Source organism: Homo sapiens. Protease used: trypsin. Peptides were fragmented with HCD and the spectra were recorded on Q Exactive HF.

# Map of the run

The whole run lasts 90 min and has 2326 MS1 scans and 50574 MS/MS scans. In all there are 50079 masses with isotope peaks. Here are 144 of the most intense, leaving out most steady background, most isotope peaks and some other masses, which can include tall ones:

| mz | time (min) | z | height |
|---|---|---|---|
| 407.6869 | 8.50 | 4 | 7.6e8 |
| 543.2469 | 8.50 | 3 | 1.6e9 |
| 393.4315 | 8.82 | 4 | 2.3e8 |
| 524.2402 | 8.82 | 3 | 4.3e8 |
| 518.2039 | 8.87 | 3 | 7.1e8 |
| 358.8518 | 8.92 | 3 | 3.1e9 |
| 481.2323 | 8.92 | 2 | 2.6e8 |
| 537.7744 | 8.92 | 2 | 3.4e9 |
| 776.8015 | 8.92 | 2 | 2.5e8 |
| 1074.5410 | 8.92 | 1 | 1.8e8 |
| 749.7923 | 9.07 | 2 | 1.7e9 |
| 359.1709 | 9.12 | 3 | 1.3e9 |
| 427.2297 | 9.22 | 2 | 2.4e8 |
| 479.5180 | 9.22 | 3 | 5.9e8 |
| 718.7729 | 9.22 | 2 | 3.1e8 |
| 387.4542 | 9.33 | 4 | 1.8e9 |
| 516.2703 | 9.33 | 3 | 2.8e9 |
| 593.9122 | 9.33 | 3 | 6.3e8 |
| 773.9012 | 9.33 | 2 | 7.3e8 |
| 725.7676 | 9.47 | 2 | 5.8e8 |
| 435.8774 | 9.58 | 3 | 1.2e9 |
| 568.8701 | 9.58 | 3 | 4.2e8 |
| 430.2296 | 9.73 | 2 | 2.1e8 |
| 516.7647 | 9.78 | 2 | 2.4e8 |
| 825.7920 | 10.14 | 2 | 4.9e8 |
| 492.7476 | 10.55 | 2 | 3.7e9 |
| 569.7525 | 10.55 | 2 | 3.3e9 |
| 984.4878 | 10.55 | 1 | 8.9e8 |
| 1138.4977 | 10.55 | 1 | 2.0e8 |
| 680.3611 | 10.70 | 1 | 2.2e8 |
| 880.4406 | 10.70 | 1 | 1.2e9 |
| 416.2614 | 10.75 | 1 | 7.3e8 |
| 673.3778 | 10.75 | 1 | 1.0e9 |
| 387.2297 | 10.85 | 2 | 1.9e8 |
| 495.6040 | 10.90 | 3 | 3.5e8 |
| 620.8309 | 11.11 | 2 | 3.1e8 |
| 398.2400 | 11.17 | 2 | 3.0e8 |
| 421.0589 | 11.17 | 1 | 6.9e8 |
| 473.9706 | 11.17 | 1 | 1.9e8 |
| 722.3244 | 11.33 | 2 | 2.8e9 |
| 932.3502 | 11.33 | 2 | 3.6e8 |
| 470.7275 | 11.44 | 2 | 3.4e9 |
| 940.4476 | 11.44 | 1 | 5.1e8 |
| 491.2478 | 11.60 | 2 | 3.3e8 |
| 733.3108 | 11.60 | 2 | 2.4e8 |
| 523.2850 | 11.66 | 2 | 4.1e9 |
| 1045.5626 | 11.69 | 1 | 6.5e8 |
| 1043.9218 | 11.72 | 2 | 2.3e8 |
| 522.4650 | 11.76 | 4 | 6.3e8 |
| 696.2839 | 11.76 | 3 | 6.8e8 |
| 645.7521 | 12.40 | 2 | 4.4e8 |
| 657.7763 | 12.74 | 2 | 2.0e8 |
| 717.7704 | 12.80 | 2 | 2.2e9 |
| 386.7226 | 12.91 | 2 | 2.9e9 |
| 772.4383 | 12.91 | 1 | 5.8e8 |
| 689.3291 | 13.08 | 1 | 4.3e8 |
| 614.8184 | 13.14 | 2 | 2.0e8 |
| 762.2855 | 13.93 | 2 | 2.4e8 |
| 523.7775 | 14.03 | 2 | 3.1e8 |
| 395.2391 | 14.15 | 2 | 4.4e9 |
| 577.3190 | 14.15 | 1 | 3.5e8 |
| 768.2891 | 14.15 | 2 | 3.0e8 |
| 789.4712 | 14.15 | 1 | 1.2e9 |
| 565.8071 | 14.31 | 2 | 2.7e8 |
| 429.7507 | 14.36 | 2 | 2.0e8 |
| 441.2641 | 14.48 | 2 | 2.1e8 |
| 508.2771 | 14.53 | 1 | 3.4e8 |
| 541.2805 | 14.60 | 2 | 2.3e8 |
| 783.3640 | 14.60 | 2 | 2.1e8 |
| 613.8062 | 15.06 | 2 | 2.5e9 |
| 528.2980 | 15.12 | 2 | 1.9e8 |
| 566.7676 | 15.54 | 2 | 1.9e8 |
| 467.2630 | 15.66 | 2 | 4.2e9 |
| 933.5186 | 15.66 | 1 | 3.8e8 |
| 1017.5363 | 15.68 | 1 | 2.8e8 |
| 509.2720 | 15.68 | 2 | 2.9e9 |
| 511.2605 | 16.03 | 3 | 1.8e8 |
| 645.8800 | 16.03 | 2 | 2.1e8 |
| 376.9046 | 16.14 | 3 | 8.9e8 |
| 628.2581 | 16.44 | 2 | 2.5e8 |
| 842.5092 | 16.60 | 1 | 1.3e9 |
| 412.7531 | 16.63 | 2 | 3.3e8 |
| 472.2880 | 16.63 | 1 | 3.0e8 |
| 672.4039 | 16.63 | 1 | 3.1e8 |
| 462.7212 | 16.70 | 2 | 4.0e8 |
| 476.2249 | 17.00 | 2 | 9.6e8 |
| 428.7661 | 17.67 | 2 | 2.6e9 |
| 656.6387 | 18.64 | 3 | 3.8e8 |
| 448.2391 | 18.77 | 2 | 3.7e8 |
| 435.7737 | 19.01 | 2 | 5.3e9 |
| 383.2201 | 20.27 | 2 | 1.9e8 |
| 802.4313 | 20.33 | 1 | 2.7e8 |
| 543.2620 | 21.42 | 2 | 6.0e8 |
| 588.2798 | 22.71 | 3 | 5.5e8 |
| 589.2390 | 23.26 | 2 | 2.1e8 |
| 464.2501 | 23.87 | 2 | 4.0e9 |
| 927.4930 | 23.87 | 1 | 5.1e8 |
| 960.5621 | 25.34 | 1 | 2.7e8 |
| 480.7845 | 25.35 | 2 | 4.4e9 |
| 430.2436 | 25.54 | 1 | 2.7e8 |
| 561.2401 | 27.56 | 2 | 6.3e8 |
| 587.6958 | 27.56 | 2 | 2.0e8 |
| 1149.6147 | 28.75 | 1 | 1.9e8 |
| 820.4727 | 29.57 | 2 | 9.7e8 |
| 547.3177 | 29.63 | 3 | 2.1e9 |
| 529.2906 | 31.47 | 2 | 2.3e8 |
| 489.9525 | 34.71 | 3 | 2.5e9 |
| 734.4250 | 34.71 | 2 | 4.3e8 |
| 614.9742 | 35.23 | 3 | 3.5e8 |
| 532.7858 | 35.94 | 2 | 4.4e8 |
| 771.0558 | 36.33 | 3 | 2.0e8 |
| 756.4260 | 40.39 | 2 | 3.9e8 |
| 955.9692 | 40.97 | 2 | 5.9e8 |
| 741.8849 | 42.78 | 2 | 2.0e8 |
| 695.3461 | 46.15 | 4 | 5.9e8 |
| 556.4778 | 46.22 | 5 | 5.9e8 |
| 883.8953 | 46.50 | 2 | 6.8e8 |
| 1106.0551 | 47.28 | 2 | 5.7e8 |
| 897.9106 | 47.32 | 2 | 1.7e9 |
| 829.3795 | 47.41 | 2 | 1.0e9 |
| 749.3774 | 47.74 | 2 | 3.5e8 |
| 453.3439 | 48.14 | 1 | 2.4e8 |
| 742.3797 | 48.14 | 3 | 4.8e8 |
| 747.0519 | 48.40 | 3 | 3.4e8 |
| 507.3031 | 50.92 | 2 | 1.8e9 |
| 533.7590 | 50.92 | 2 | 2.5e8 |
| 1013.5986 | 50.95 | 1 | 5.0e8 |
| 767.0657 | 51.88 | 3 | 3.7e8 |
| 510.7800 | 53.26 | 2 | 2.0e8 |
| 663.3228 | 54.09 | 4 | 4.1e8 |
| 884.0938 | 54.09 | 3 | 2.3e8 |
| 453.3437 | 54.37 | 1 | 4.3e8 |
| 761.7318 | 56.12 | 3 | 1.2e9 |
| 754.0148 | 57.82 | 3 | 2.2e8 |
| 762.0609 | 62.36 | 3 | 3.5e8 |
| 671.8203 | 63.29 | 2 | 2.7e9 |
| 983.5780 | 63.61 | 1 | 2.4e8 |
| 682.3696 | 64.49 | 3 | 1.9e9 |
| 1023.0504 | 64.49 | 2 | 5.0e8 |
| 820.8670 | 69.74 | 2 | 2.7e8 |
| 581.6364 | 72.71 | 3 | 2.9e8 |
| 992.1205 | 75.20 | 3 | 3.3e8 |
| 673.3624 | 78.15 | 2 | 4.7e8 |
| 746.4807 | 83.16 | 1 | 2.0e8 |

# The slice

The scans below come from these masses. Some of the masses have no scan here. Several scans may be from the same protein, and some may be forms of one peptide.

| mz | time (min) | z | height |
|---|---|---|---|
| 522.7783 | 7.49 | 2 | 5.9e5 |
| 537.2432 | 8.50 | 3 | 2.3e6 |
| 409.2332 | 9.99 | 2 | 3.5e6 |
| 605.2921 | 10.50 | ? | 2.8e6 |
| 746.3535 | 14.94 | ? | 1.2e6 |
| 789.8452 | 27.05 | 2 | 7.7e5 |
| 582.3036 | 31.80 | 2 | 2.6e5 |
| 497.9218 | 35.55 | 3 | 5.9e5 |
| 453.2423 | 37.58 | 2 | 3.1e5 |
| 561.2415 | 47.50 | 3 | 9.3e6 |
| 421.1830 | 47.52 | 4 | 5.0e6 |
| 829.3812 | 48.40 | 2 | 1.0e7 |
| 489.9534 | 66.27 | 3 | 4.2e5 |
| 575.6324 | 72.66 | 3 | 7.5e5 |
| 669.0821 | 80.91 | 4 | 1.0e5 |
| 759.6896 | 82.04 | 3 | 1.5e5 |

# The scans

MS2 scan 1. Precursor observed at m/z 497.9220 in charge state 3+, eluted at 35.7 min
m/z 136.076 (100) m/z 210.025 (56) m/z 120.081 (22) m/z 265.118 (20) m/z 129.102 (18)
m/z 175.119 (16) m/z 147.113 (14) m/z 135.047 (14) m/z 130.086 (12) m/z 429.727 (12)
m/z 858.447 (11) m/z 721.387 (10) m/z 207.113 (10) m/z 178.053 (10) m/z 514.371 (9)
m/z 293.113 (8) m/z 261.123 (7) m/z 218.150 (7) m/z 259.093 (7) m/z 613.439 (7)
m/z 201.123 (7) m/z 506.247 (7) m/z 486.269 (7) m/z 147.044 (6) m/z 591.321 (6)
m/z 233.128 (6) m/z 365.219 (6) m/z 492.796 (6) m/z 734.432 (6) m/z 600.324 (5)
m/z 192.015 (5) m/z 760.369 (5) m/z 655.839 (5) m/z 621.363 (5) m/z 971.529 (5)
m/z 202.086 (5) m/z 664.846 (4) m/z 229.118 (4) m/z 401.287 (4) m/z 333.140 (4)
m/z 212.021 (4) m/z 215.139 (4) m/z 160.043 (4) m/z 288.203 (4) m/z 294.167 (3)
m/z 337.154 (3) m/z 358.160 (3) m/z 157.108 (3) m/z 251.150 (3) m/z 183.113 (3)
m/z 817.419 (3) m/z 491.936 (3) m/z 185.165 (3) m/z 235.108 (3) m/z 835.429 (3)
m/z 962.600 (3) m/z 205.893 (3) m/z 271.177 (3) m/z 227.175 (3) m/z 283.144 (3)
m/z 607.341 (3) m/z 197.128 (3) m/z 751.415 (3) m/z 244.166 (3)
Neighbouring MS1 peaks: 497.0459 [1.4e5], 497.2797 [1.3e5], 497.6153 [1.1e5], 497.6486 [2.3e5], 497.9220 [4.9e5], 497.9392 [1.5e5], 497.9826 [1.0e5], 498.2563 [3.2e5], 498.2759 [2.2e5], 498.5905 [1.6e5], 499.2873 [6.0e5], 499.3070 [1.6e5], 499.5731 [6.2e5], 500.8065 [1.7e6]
Annotated peaks: 147.113: y(1), 218.150: y(2), 365.219: y(3), 183.113: y(3)++, 607.341: y(5), 721.387: y(6), 858.447: y(7), 429.727: y(7)++, 971.529: y(8), 486.269: y(8)++, 600.324: y(10)++, 664.846: y(11)++, 293.113: b(2), 129.102: y(1)-H2O, 130.086: y(1)-NH3, 201.123: y(2)-NH3, 591.321: y(10)-H2O++, 655.839: y(11)-H2O++, 265.118: a(2), 229.118: internal EV, 251.150: internal LH, 259.093: internal EE, 358.160: internal EEV, 120.081: imm(F), 136.076: imm(Y)
Match: YEEVLHNLEFAK, probability 99%
Source protein: Caprin-2 (CAPRIN2, Q6IMN6)

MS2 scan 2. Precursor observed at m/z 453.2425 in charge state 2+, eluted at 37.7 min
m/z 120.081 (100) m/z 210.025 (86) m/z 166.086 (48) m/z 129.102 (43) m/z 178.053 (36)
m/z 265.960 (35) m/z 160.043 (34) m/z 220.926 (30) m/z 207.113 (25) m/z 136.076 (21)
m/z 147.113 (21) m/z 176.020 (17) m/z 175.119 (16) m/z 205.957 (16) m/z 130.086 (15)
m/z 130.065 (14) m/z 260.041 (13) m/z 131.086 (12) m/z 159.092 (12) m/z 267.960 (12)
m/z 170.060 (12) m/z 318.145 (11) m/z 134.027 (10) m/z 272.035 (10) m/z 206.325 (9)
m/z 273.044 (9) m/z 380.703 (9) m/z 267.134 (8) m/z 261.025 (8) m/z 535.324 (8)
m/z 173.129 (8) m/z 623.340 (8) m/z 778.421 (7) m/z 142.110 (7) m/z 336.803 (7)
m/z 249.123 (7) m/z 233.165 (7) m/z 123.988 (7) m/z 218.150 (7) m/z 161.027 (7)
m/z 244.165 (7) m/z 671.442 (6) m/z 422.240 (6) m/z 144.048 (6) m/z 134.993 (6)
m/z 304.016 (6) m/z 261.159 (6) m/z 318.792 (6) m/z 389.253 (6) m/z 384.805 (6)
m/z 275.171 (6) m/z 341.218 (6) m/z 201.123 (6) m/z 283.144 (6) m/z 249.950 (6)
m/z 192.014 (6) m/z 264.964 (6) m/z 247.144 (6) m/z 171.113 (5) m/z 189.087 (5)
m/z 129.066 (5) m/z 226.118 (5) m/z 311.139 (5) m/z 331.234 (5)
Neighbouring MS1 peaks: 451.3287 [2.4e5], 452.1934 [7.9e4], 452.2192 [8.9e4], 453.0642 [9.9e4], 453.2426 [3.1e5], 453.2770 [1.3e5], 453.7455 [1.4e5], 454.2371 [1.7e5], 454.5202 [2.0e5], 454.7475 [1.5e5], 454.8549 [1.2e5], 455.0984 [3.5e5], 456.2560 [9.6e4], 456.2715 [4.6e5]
Annotated peaks: nothing assigned
Match: unknown

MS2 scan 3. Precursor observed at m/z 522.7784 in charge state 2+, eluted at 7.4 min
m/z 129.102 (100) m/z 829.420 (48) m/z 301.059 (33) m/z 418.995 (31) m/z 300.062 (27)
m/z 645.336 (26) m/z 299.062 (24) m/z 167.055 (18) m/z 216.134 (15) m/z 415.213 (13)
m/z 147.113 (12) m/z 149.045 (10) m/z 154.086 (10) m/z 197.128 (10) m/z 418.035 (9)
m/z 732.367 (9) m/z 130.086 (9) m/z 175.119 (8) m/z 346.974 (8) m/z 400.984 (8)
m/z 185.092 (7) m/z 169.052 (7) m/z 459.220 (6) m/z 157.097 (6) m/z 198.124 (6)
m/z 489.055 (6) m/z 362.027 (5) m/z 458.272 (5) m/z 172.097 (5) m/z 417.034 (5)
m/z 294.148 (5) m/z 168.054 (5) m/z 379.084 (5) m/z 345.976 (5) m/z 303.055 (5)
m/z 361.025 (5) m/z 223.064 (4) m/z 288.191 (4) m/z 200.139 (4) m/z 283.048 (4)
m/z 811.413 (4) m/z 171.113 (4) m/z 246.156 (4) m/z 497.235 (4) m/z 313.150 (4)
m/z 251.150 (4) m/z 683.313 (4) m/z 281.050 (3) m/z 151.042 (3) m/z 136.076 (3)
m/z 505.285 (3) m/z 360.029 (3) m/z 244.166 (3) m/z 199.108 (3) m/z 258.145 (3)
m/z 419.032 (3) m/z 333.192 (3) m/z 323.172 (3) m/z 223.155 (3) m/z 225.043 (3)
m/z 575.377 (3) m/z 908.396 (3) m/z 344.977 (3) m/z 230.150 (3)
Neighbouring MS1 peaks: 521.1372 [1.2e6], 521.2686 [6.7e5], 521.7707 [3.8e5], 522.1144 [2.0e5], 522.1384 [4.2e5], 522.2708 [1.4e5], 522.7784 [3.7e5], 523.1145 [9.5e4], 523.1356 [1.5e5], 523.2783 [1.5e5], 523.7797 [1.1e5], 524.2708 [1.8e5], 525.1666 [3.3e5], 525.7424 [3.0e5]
Annotated peaks: 147.113: y(1), 333.192: y(2), 645.336: y(5), 323.172: y(5)++, 732.367: y(6), 829.420: y(7), 415.213: y(7)++, 216.134: b(2), 129.102: y(1)-H2O, 130.086: y(1)-NH3, 811.413: y(7)-H2O, 198.124: b(2)-H2O, 199.108: b(2)-NH3, 313.150: internal PSQ, 497.235: internal PSPSQ, 683.313: internal PSPSQW
Match: SKPSPSQWK, probability 99%
Source protein: Caprin-2 (CAPRIN2, Q6IMN6)

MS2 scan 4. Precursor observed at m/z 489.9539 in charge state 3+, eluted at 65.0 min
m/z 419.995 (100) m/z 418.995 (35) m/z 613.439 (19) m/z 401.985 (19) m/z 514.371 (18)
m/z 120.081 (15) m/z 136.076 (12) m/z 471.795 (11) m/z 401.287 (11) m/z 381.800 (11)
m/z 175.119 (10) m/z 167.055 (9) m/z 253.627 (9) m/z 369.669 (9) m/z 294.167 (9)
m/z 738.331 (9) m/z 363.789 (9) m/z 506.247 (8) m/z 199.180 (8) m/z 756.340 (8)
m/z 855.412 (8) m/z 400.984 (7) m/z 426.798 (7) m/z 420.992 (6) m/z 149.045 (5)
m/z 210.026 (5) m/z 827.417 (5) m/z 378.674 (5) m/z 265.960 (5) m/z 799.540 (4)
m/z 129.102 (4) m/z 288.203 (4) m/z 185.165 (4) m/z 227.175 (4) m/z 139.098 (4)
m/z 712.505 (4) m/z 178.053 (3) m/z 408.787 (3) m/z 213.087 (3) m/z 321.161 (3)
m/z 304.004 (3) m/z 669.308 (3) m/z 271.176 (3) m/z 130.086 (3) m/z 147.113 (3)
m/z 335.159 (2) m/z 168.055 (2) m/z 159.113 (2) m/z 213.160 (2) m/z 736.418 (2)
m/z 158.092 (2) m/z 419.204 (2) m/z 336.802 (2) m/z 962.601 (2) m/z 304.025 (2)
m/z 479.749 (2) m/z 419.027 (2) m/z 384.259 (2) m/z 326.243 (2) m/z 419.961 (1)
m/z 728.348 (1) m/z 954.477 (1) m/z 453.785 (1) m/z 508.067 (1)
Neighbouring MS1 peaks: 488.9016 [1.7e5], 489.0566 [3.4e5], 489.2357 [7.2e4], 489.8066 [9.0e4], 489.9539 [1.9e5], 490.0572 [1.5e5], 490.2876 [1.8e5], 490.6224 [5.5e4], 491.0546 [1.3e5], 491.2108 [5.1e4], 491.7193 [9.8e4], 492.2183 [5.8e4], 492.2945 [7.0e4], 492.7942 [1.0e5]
Annotated peaks: 175.119: y(1), 288.203: y(2), 401.287: y(3), 514.371: y(4), 613.439: y(5), 712.505: y(6), 799.540: y(7), 962.601: y(8), 294.167: b(2), 506.247: b(4), 253.627: b(4)++, 669.308: b(5), 335.159: b(5)++, 756.340: b(6), 378.674: b(6)++, 855.412: b(7), 954.477: b(8), 158.092: y(1)-NH3, 271.176: y(2)-NH3, 384.259: y(3)-NH3, 738.331: b(6)-H2O, 369.669: b(6)-H2O++, 419.204: b(7)-H2O++, 728.348: a(6), 827.417: a(7), 326.243: internal VLL, 136.076: imm(Y)
Match: RHPDYSVVLLLR, probability 99%
Source protein: Albumin (ALB, P02768)

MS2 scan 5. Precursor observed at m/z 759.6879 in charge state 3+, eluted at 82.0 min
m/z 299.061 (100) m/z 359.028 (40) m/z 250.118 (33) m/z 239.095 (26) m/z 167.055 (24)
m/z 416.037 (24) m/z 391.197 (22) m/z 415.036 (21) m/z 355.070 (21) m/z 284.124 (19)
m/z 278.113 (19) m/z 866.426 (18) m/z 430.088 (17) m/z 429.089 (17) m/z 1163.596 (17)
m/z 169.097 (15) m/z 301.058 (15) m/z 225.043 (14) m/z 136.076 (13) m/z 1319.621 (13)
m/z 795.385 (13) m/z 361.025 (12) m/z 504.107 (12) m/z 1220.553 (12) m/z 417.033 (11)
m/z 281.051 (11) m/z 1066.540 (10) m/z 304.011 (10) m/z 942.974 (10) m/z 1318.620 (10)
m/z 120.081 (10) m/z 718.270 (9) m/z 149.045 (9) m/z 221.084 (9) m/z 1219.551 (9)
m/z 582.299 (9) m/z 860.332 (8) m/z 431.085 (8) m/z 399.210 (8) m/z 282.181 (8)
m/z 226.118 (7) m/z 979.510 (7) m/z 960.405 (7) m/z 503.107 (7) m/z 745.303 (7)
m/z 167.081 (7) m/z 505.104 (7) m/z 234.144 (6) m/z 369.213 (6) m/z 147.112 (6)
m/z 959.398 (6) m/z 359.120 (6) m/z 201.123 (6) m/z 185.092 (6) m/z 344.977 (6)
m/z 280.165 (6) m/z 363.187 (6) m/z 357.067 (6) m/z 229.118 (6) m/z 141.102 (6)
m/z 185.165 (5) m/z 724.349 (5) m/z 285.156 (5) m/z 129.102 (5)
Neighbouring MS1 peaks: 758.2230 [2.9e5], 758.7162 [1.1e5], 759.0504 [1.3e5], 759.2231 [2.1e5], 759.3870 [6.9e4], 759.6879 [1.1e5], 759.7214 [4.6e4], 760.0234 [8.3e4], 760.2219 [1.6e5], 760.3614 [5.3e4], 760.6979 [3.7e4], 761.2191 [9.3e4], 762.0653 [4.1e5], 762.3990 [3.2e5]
Annotated peaks: 147.112: y(1), 234.144: y(2), 363.187: y(3), 724.349: y(6), 795.385: y(7), 866.426: y(8), 979.510: y(9), 1066.540: y(10), 1163.596: y(11), 582.299: y(11)++, 229.118: b(2), 718.270: b(6), 129.102: y(1)-H2O, 201.123: a(2), 120.081: imm(F)
Match: VENDEMPADLPSLAADFVESK, probability 99%
Source protein: Albumin (ALB, P02768)

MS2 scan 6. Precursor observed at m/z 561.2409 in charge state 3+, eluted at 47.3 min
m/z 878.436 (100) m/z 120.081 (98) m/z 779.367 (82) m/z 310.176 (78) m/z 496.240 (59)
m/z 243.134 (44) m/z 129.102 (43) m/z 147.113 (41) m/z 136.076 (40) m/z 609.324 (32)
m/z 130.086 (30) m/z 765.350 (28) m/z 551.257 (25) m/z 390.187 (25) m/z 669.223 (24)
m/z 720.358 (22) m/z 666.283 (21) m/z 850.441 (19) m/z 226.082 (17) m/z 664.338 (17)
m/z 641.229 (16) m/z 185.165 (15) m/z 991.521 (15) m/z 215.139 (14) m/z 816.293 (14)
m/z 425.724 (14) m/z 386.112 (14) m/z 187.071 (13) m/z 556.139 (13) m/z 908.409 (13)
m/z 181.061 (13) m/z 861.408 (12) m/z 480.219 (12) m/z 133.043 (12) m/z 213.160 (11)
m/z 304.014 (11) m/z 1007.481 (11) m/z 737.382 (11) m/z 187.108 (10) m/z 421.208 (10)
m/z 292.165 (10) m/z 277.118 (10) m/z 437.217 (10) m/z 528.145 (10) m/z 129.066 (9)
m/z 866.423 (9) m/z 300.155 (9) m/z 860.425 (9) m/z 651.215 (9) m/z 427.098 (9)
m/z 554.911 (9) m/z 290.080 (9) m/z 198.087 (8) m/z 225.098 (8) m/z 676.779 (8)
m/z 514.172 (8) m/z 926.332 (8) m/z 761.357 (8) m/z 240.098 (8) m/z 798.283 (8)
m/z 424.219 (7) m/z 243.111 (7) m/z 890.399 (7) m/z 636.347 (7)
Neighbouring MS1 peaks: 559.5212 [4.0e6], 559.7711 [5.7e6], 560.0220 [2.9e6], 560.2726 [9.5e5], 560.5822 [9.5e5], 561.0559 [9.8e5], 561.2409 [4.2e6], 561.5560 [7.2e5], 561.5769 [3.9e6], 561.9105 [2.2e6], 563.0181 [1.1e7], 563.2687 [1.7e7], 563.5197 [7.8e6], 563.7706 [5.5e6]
Annotated peaks: 147.113: y(1), 310.176: y(2), 496.240: y(4), 609.324: y(5), 737.382: y(6), 866.423: y(7), 243.111: b(2), 556.139: b(4), 669.223: b(5), 816.293: b(6), 129.102: y(1)-H2O, 130.086: y(1)-NH3, 292.165: y(2)-H2O, 421.208: y(3)-H2O, 720.358: y(6)-NH3, 225.098: b(2)-H2O, 226.082: b(2)-NH3, 386.112: b(3)-NH3, 651.215: b(5)-H2O, 798.283: b(6)-H2O, 528.145: a(4), 641.229: a(5), 187.071: internal GE, 277.118: internal FE, 300.155: internal LGE, 120.081: imm(F), 133.043: imm(C(cam)), 136.076: imm(Y)
Match: QNC[Carbamidomethyl]ELFEQLGEYK + an aluminium ion in place of three protons (+23.958 Da) (site open), probability 90%
Source protein: Albumin (ALB, P02768)

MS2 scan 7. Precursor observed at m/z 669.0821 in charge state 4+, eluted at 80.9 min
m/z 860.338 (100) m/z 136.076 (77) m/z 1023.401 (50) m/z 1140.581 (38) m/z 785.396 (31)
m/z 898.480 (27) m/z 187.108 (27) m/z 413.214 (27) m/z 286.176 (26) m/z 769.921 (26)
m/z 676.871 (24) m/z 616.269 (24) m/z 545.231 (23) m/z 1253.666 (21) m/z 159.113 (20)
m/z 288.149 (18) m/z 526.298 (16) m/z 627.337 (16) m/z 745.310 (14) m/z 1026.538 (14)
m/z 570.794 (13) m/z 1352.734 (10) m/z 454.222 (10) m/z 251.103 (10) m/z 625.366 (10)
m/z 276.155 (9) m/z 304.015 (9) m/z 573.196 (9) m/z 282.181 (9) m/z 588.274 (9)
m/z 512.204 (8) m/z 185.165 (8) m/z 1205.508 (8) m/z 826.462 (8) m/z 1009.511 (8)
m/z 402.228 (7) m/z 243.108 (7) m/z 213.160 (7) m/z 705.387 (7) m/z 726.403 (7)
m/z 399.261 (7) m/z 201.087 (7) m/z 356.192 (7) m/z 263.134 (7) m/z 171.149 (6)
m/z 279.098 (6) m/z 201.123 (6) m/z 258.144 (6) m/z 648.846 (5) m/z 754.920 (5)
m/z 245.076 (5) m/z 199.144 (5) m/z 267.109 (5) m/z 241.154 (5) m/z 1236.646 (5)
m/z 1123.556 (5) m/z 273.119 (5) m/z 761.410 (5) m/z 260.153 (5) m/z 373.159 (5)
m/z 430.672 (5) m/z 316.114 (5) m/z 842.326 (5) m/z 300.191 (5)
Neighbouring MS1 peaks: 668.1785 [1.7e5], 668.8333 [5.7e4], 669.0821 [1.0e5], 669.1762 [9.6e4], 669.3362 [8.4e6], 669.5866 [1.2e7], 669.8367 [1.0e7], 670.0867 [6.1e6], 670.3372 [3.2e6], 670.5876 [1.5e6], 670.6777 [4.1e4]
Annotated peaks: nothing assigned
Match: none found

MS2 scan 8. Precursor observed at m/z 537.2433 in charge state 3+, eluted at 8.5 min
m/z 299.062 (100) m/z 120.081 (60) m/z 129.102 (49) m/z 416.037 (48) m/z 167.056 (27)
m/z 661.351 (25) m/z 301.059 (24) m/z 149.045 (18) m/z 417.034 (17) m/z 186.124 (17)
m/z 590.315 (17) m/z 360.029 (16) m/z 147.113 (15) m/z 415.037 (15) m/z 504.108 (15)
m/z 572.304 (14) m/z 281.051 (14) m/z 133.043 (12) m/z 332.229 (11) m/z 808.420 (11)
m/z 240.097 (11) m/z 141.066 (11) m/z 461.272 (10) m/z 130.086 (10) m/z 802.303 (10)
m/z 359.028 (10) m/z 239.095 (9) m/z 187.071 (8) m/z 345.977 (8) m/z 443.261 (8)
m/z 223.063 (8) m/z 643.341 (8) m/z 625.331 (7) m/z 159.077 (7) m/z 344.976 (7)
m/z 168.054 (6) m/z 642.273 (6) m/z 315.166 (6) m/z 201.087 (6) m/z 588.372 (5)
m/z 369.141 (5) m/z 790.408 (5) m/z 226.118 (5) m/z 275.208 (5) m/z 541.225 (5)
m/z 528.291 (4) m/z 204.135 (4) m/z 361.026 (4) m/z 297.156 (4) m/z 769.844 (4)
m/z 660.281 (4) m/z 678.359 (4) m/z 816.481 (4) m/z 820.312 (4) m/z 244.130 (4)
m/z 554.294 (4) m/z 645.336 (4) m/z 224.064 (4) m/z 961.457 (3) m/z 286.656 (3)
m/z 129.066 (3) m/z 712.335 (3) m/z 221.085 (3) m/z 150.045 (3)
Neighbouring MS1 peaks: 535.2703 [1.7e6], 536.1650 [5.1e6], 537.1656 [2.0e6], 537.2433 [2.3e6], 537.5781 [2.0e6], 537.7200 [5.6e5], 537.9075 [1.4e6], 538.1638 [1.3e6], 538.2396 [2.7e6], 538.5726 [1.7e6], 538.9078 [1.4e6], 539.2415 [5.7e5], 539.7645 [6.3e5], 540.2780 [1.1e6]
Annotated peaks: 147.113: y(1), 275.208: y(2), 332.229: y(3), 461.272: y(4), 572.304: y(5), 286.656: y(5)++, 643.341: y(6), 790.408: y(7), 712.335: y(12)++, 769.844: y(13)++, 187.071: b(2), 660.281: b(6), 820.312: b(7), 129.102: y(1)-H2O, 130.086: y(1)-NH3, 443.261: y(4)-H2O, 554.294: y(5)-H2O, 625.331: y(6)-H2O, 541.225: b(5)-H2O, 642.273: b(6)-H2O, 802.303: b(7)-H2O, 159.077: a(2), 297.156: internal EGK-H2O, 315.166: internal EGK, 369.141: internal AE[Dehydrated]EG, 120.081: imm(F), 133.043: imm(C(cam))
Match: ADDKETC[Carbamidomethyl]FAE[Dehydrated]EGKK, probability 60% / ADD[Dehydrated]KETC[Carbamidomethyl]FAEEGKK, probability 10% / ADDKETC[Carbamidomethyl]FAEE[Dehydrated]GKK, probability 5% / ADDKE[Dehydrated]TC[Carbamidomethyl]FAEEGKK, probability 5%
Too few site-determining ions to place the modification firmly.
Source protein: Albumin (ALB, P02768)

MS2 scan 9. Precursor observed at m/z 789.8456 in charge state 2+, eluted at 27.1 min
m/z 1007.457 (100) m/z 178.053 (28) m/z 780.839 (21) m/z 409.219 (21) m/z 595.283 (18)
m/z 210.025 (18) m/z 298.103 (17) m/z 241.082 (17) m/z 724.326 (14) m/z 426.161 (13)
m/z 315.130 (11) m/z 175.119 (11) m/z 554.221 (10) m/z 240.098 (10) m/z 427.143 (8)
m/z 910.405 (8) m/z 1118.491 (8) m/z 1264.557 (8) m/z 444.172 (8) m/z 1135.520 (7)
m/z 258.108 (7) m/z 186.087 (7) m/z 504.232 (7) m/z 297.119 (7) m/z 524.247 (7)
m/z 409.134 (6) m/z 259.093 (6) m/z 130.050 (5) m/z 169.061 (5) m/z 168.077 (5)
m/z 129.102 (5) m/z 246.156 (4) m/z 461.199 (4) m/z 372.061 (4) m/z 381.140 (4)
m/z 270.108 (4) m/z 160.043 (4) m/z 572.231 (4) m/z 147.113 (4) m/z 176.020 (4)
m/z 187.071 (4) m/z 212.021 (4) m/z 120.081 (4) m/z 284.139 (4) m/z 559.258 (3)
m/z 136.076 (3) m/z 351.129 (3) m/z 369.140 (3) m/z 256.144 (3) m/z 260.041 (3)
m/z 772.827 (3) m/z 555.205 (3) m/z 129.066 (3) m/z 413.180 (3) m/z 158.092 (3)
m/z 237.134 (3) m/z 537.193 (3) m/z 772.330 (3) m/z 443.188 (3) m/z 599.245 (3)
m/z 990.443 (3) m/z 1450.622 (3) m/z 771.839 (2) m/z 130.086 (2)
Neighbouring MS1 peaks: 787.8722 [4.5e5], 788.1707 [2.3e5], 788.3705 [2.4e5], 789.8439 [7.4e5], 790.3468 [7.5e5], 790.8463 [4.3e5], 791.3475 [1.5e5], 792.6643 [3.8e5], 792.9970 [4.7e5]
Annotated peaks: 175.119: y(1), 246.156: y(2), 409.219: y(3), 524.247: y(4), 595.283: y(5), 724.326: y(6), 910.405: y(7), 1007.457: y(8), 504.232: y(8)++, 1135.520: y(9), 1264.557: y(10), 1450.622: y(12), 186.087: b(2), 315.130: b(3), 444.172: b(4), 572.231: b(5), 1118.491: y(9)-NH3, 559.258: y(9)-H2O++, 168.077: b(2)-H2O, 169.061: b(2)-NH3, 297.119: b(3)-H2O, 298.103: b(3)-NH3, 426.161: b(4)-H2O, 427.143: b(4)-NH3, 554.221: b(5)-H2O, 555.205: b(5)-NH3, 158.092: a(2), 780.839: parent-H2O++, 187.071: internal GE, 240.098: internal EQ-H2O, 241.082: internal EE-H2O, 256.144: internal PW-CO, 258.108: internal EQ, 259.093: internal EE, 284.139: internal PW, 413.180: internal PWE, 599.245: internal PWEAD, 136.076: imm(Y)
Match: QGEEQPWEADYAR, probability 99%
Source protein: Caprin-2 (CAPRIN2, Q6IMN6)

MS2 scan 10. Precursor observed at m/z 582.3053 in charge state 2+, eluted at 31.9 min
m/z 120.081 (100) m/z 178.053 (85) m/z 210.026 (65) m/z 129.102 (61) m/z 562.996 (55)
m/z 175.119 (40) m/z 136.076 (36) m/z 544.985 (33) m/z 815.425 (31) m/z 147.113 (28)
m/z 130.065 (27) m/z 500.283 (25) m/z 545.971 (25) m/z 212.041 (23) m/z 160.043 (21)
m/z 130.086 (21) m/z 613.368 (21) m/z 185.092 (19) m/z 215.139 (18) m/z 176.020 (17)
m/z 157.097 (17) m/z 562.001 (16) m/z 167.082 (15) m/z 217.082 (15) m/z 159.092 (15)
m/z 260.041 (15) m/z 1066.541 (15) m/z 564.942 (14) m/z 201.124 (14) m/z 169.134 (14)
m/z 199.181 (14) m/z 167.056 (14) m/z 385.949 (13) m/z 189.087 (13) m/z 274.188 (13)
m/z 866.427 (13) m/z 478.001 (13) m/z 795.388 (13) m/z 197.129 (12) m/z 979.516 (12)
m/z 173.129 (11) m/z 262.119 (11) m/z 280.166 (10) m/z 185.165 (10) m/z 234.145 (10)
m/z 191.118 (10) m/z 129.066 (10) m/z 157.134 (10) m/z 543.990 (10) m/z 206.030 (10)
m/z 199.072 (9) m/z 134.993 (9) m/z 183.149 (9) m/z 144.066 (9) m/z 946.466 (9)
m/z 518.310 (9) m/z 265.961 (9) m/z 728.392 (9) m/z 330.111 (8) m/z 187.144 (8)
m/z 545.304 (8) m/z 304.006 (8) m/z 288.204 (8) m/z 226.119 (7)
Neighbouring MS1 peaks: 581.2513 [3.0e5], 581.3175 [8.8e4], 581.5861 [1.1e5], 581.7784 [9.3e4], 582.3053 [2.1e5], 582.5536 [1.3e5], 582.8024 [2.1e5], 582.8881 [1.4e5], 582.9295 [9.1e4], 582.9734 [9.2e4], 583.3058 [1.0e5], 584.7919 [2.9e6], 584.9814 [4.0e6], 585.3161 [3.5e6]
Relative to scan 5, this peptide measures about 1113.45 Da lighter. Recurring here: that scan's y(1), y(2), y(7), y(8), y(9) and y(10).
Annotated peaks: 147.113: y(1), 234.145: y(2), 795.388: y(7), 866.427: y(8), 979.516: y(9), 1066.541: y(10), 185.092: b(2), 129.102: y(1)-H2O, 130.086: y(1)-NH3, 167.082: b(2)-H2O, 280.166: b(3)-H2O, 157.097: a(2), 120.081: imm(F)
Match: PSLAADFVESK, probability 99%
Source protein: Albumin (ALB, P02768)

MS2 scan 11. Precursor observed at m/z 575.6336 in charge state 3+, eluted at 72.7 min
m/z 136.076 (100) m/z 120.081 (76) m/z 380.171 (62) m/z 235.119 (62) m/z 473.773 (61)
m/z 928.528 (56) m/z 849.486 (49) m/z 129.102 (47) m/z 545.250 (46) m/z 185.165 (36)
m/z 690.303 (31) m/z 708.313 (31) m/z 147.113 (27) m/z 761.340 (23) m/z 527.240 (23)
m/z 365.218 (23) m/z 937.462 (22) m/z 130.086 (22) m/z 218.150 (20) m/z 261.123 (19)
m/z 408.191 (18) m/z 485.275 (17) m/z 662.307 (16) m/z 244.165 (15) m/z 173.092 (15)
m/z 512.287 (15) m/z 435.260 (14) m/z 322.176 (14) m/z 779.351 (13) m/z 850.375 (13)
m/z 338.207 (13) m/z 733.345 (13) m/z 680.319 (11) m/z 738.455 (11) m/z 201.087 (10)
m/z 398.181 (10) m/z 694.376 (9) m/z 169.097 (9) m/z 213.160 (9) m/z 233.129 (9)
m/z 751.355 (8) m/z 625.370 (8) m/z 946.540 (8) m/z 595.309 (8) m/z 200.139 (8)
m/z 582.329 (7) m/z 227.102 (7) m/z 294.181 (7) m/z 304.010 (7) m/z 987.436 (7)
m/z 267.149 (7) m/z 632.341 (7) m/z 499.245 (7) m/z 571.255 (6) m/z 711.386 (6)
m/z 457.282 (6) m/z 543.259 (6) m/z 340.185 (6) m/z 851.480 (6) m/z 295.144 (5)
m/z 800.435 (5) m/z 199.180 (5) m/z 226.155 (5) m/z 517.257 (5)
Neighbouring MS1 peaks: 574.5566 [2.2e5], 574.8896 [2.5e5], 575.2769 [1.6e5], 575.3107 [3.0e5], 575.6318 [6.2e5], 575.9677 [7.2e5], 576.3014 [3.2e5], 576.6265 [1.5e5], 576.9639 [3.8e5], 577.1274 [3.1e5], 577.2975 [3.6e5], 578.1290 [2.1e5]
Annotated peaks: 147.113: y(1), 218.150: y(2), 365.218: y(3), 512.287: y(4), 625.370: y(5), 738.455: y(6), 849.486: y(7), 946.540: y(8), 473.773: y(8)++, 235.119: b(2), 398.181: b(3), 545.250: b(4), 708.313: b(5), 779.351: b(6), 987.436: b(8), 129.102: y(1)-H2O, 130.086: y(1)-NH3, 200.139: y(2)-H2O, 928.528: y(8)-H2O, 380.171: b(3)-H2O, 527.240: b(4)-H2O, 690.303: b(5)-H2O, 761.340: b(6)-H2O, 517.257: a(4), 680.319: a(5), 751.355: a(6), 169.097: internal AP, 233.129: internal PY-CO, 261.123: internal PY, 267.149: internal FF-CO, 295.144: internal FF, 322.176: internal PE[Dehydrated]L, 338.207: internal E[Dehydrated]LL, 408.191: internal PYF, 435.260: internal PE[Dehydrated]LL, 485.275: internal E[Dehydrated]LLF, 571.255: internal PYFY, 582.329: internal PE[Dehydrated]LLF, 120.081: imm(F), 136.076: imm(Y)
Match: HPYFYAPE[Dehydrated]LLFFAK, probability 90%
Source protein: Albumin (ALB, P02768)

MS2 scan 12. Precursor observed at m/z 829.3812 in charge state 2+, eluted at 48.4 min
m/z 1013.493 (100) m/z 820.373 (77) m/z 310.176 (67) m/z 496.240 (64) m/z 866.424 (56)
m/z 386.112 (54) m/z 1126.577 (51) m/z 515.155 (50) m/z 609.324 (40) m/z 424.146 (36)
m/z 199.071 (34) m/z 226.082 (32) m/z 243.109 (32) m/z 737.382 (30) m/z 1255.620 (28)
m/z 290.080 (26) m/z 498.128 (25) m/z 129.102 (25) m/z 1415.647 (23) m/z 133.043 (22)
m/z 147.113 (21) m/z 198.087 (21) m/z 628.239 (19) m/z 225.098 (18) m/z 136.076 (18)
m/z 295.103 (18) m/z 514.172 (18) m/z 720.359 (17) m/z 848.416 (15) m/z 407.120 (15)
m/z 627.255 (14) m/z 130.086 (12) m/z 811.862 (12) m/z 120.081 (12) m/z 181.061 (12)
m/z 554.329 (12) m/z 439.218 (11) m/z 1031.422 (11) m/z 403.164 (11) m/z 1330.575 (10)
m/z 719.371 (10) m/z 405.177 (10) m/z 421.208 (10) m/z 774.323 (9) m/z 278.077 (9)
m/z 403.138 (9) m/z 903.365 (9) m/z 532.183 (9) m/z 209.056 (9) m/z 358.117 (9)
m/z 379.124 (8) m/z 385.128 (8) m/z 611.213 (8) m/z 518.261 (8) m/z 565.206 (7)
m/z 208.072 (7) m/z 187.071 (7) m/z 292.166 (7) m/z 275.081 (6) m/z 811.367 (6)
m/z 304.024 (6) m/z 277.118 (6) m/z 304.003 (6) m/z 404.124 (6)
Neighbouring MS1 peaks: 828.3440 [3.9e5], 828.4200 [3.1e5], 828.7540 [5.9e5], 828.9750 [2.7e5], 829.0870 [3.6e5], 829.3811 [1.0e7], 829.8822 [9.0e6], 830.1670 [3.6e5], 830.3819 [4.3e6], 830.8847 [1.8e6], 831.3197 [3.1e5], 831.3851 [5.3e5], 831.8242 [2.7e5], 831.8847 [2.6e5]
Compared with scan 6, the neutral mass is about 23.95 Da lighter. Recurring here: scan 6's b(2), y(1), y(2), y(4), y(5), y(6) and y(7). Shifted by that mass: that scan's b(4) to 532.183.
Annotated peaks: 147.113: y(1), 310.176: y(2), 439.218: y(3), 496.240: y(4), 609.324: y(5), 737.382: y(6), 866.424: y(7), 1013.493: y(8), 1126.577: y(9), 1255.620: y(10), 1415.647: y(11), 243.109: b(2), 403.138: b(3), 532.183: b(4), 129.102: y(1)-H2O, 130.086: y(1)-NH3, 292.166: y(2)-H2O, 421.208: y(3)-H2O, 719.371: y(6)-H2O, 720.359: y(6)-NH3, 848.416: y(7)-H2O, 225.098: b(2)-H2O, 226.082: b(2)-NH3, 385.128: b(3)-H2O, 386.112: b(3)-NH3, 514.172: b(4)-H2O, 515.155: b(4)-NH3, 627.255: b(5)-H2O, 628.239: b(5)-NH3, 774.323: b(6)-H2O, 903.365: b(7)-H2O, 1031.422: b(8)-H2O, 1330.575: b(11)-H2O, 820.373: parent-H2O++, 187.071: internal GE, 275.081: internal NC[Carbamidomethyl], 277.118: internal FE, 290.080: internal C[Carbamidomethyl]E, 403.164: internal C[Carbamidomethyl]EL, 404.124: internal NC[Carbamidomethyl]E, 405.177: internal FEQ, 518.261: internal LFEQ, 120.081: imm(F), 133.043: imm(C(cam)), 136.076: imm(Y)
Match: QNC[Carbamidomethyl]ELFEQLGEYK, probability 99%
Source protein: Albumin (ALB, P02768)

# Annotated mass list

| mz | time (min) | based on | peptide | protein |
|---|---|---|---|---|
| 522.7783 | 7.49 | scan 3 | SKPSPSQWK | CAPRIN2 |
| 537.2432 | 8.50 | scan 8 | ADDKETC[Carbamidomethyl]FAE[Dehydrated]EGKK (site uncertain) | ALB |
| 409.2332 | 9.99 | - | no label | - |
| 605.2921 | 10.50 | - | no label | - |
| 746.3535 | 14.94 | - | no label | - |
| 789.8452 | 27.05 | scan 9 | QGEEQPWEADYAR | CAPRIN2 |
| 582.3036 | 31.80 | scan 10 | PSLAADFVESK | ALB |
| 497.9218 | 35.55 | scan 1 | YEEVLHNLEFAK | CAPRIN2 |
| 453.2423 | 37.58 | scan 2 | no label | - |
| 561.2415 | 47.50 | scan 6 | QNC[Carbamidomethyl]ELFEQLGEYK with an aluminium ion in place of three protons (+23.958 Da); the site is not settled | ALB |
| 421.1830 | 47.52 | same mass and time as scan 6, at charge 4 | QNC[Carbamidomethyl]ELFEQLGEYK, carrying an aluminium ion in place of three protons (+23.958 Da) at an undetermined site | ALB |
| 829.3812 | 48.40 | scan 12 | QNC[Carbamidomethyl]ELFEQLGEYK | ALB |
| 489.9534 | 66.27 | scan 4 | RHPDYSVVLLLR | ALB |
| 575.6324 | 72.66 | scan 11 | HPYFYAPE[Dehydrated]LLFFAK | ALB |
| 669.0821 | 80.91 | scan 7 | no label | - |
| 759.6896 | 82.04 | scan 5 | VENDEMPADLPSLAADFVESK | ALB |

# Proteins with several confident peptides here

- Scans 1, 3 and 9: 3 peptides of Caprin-2 (CAPRIN2, Q6IMN6). These scans cover residues 167-178, 384-396 and 465-473 of its 1127 residues.
- Scans 4, 5, 6, 8, 10, 11 and 12: 6 peptides of Albumin (ALB, P02768). These scans cover residues 170-183, 317-337, 361-372, 414-426 and 585-598 of its 609 residues.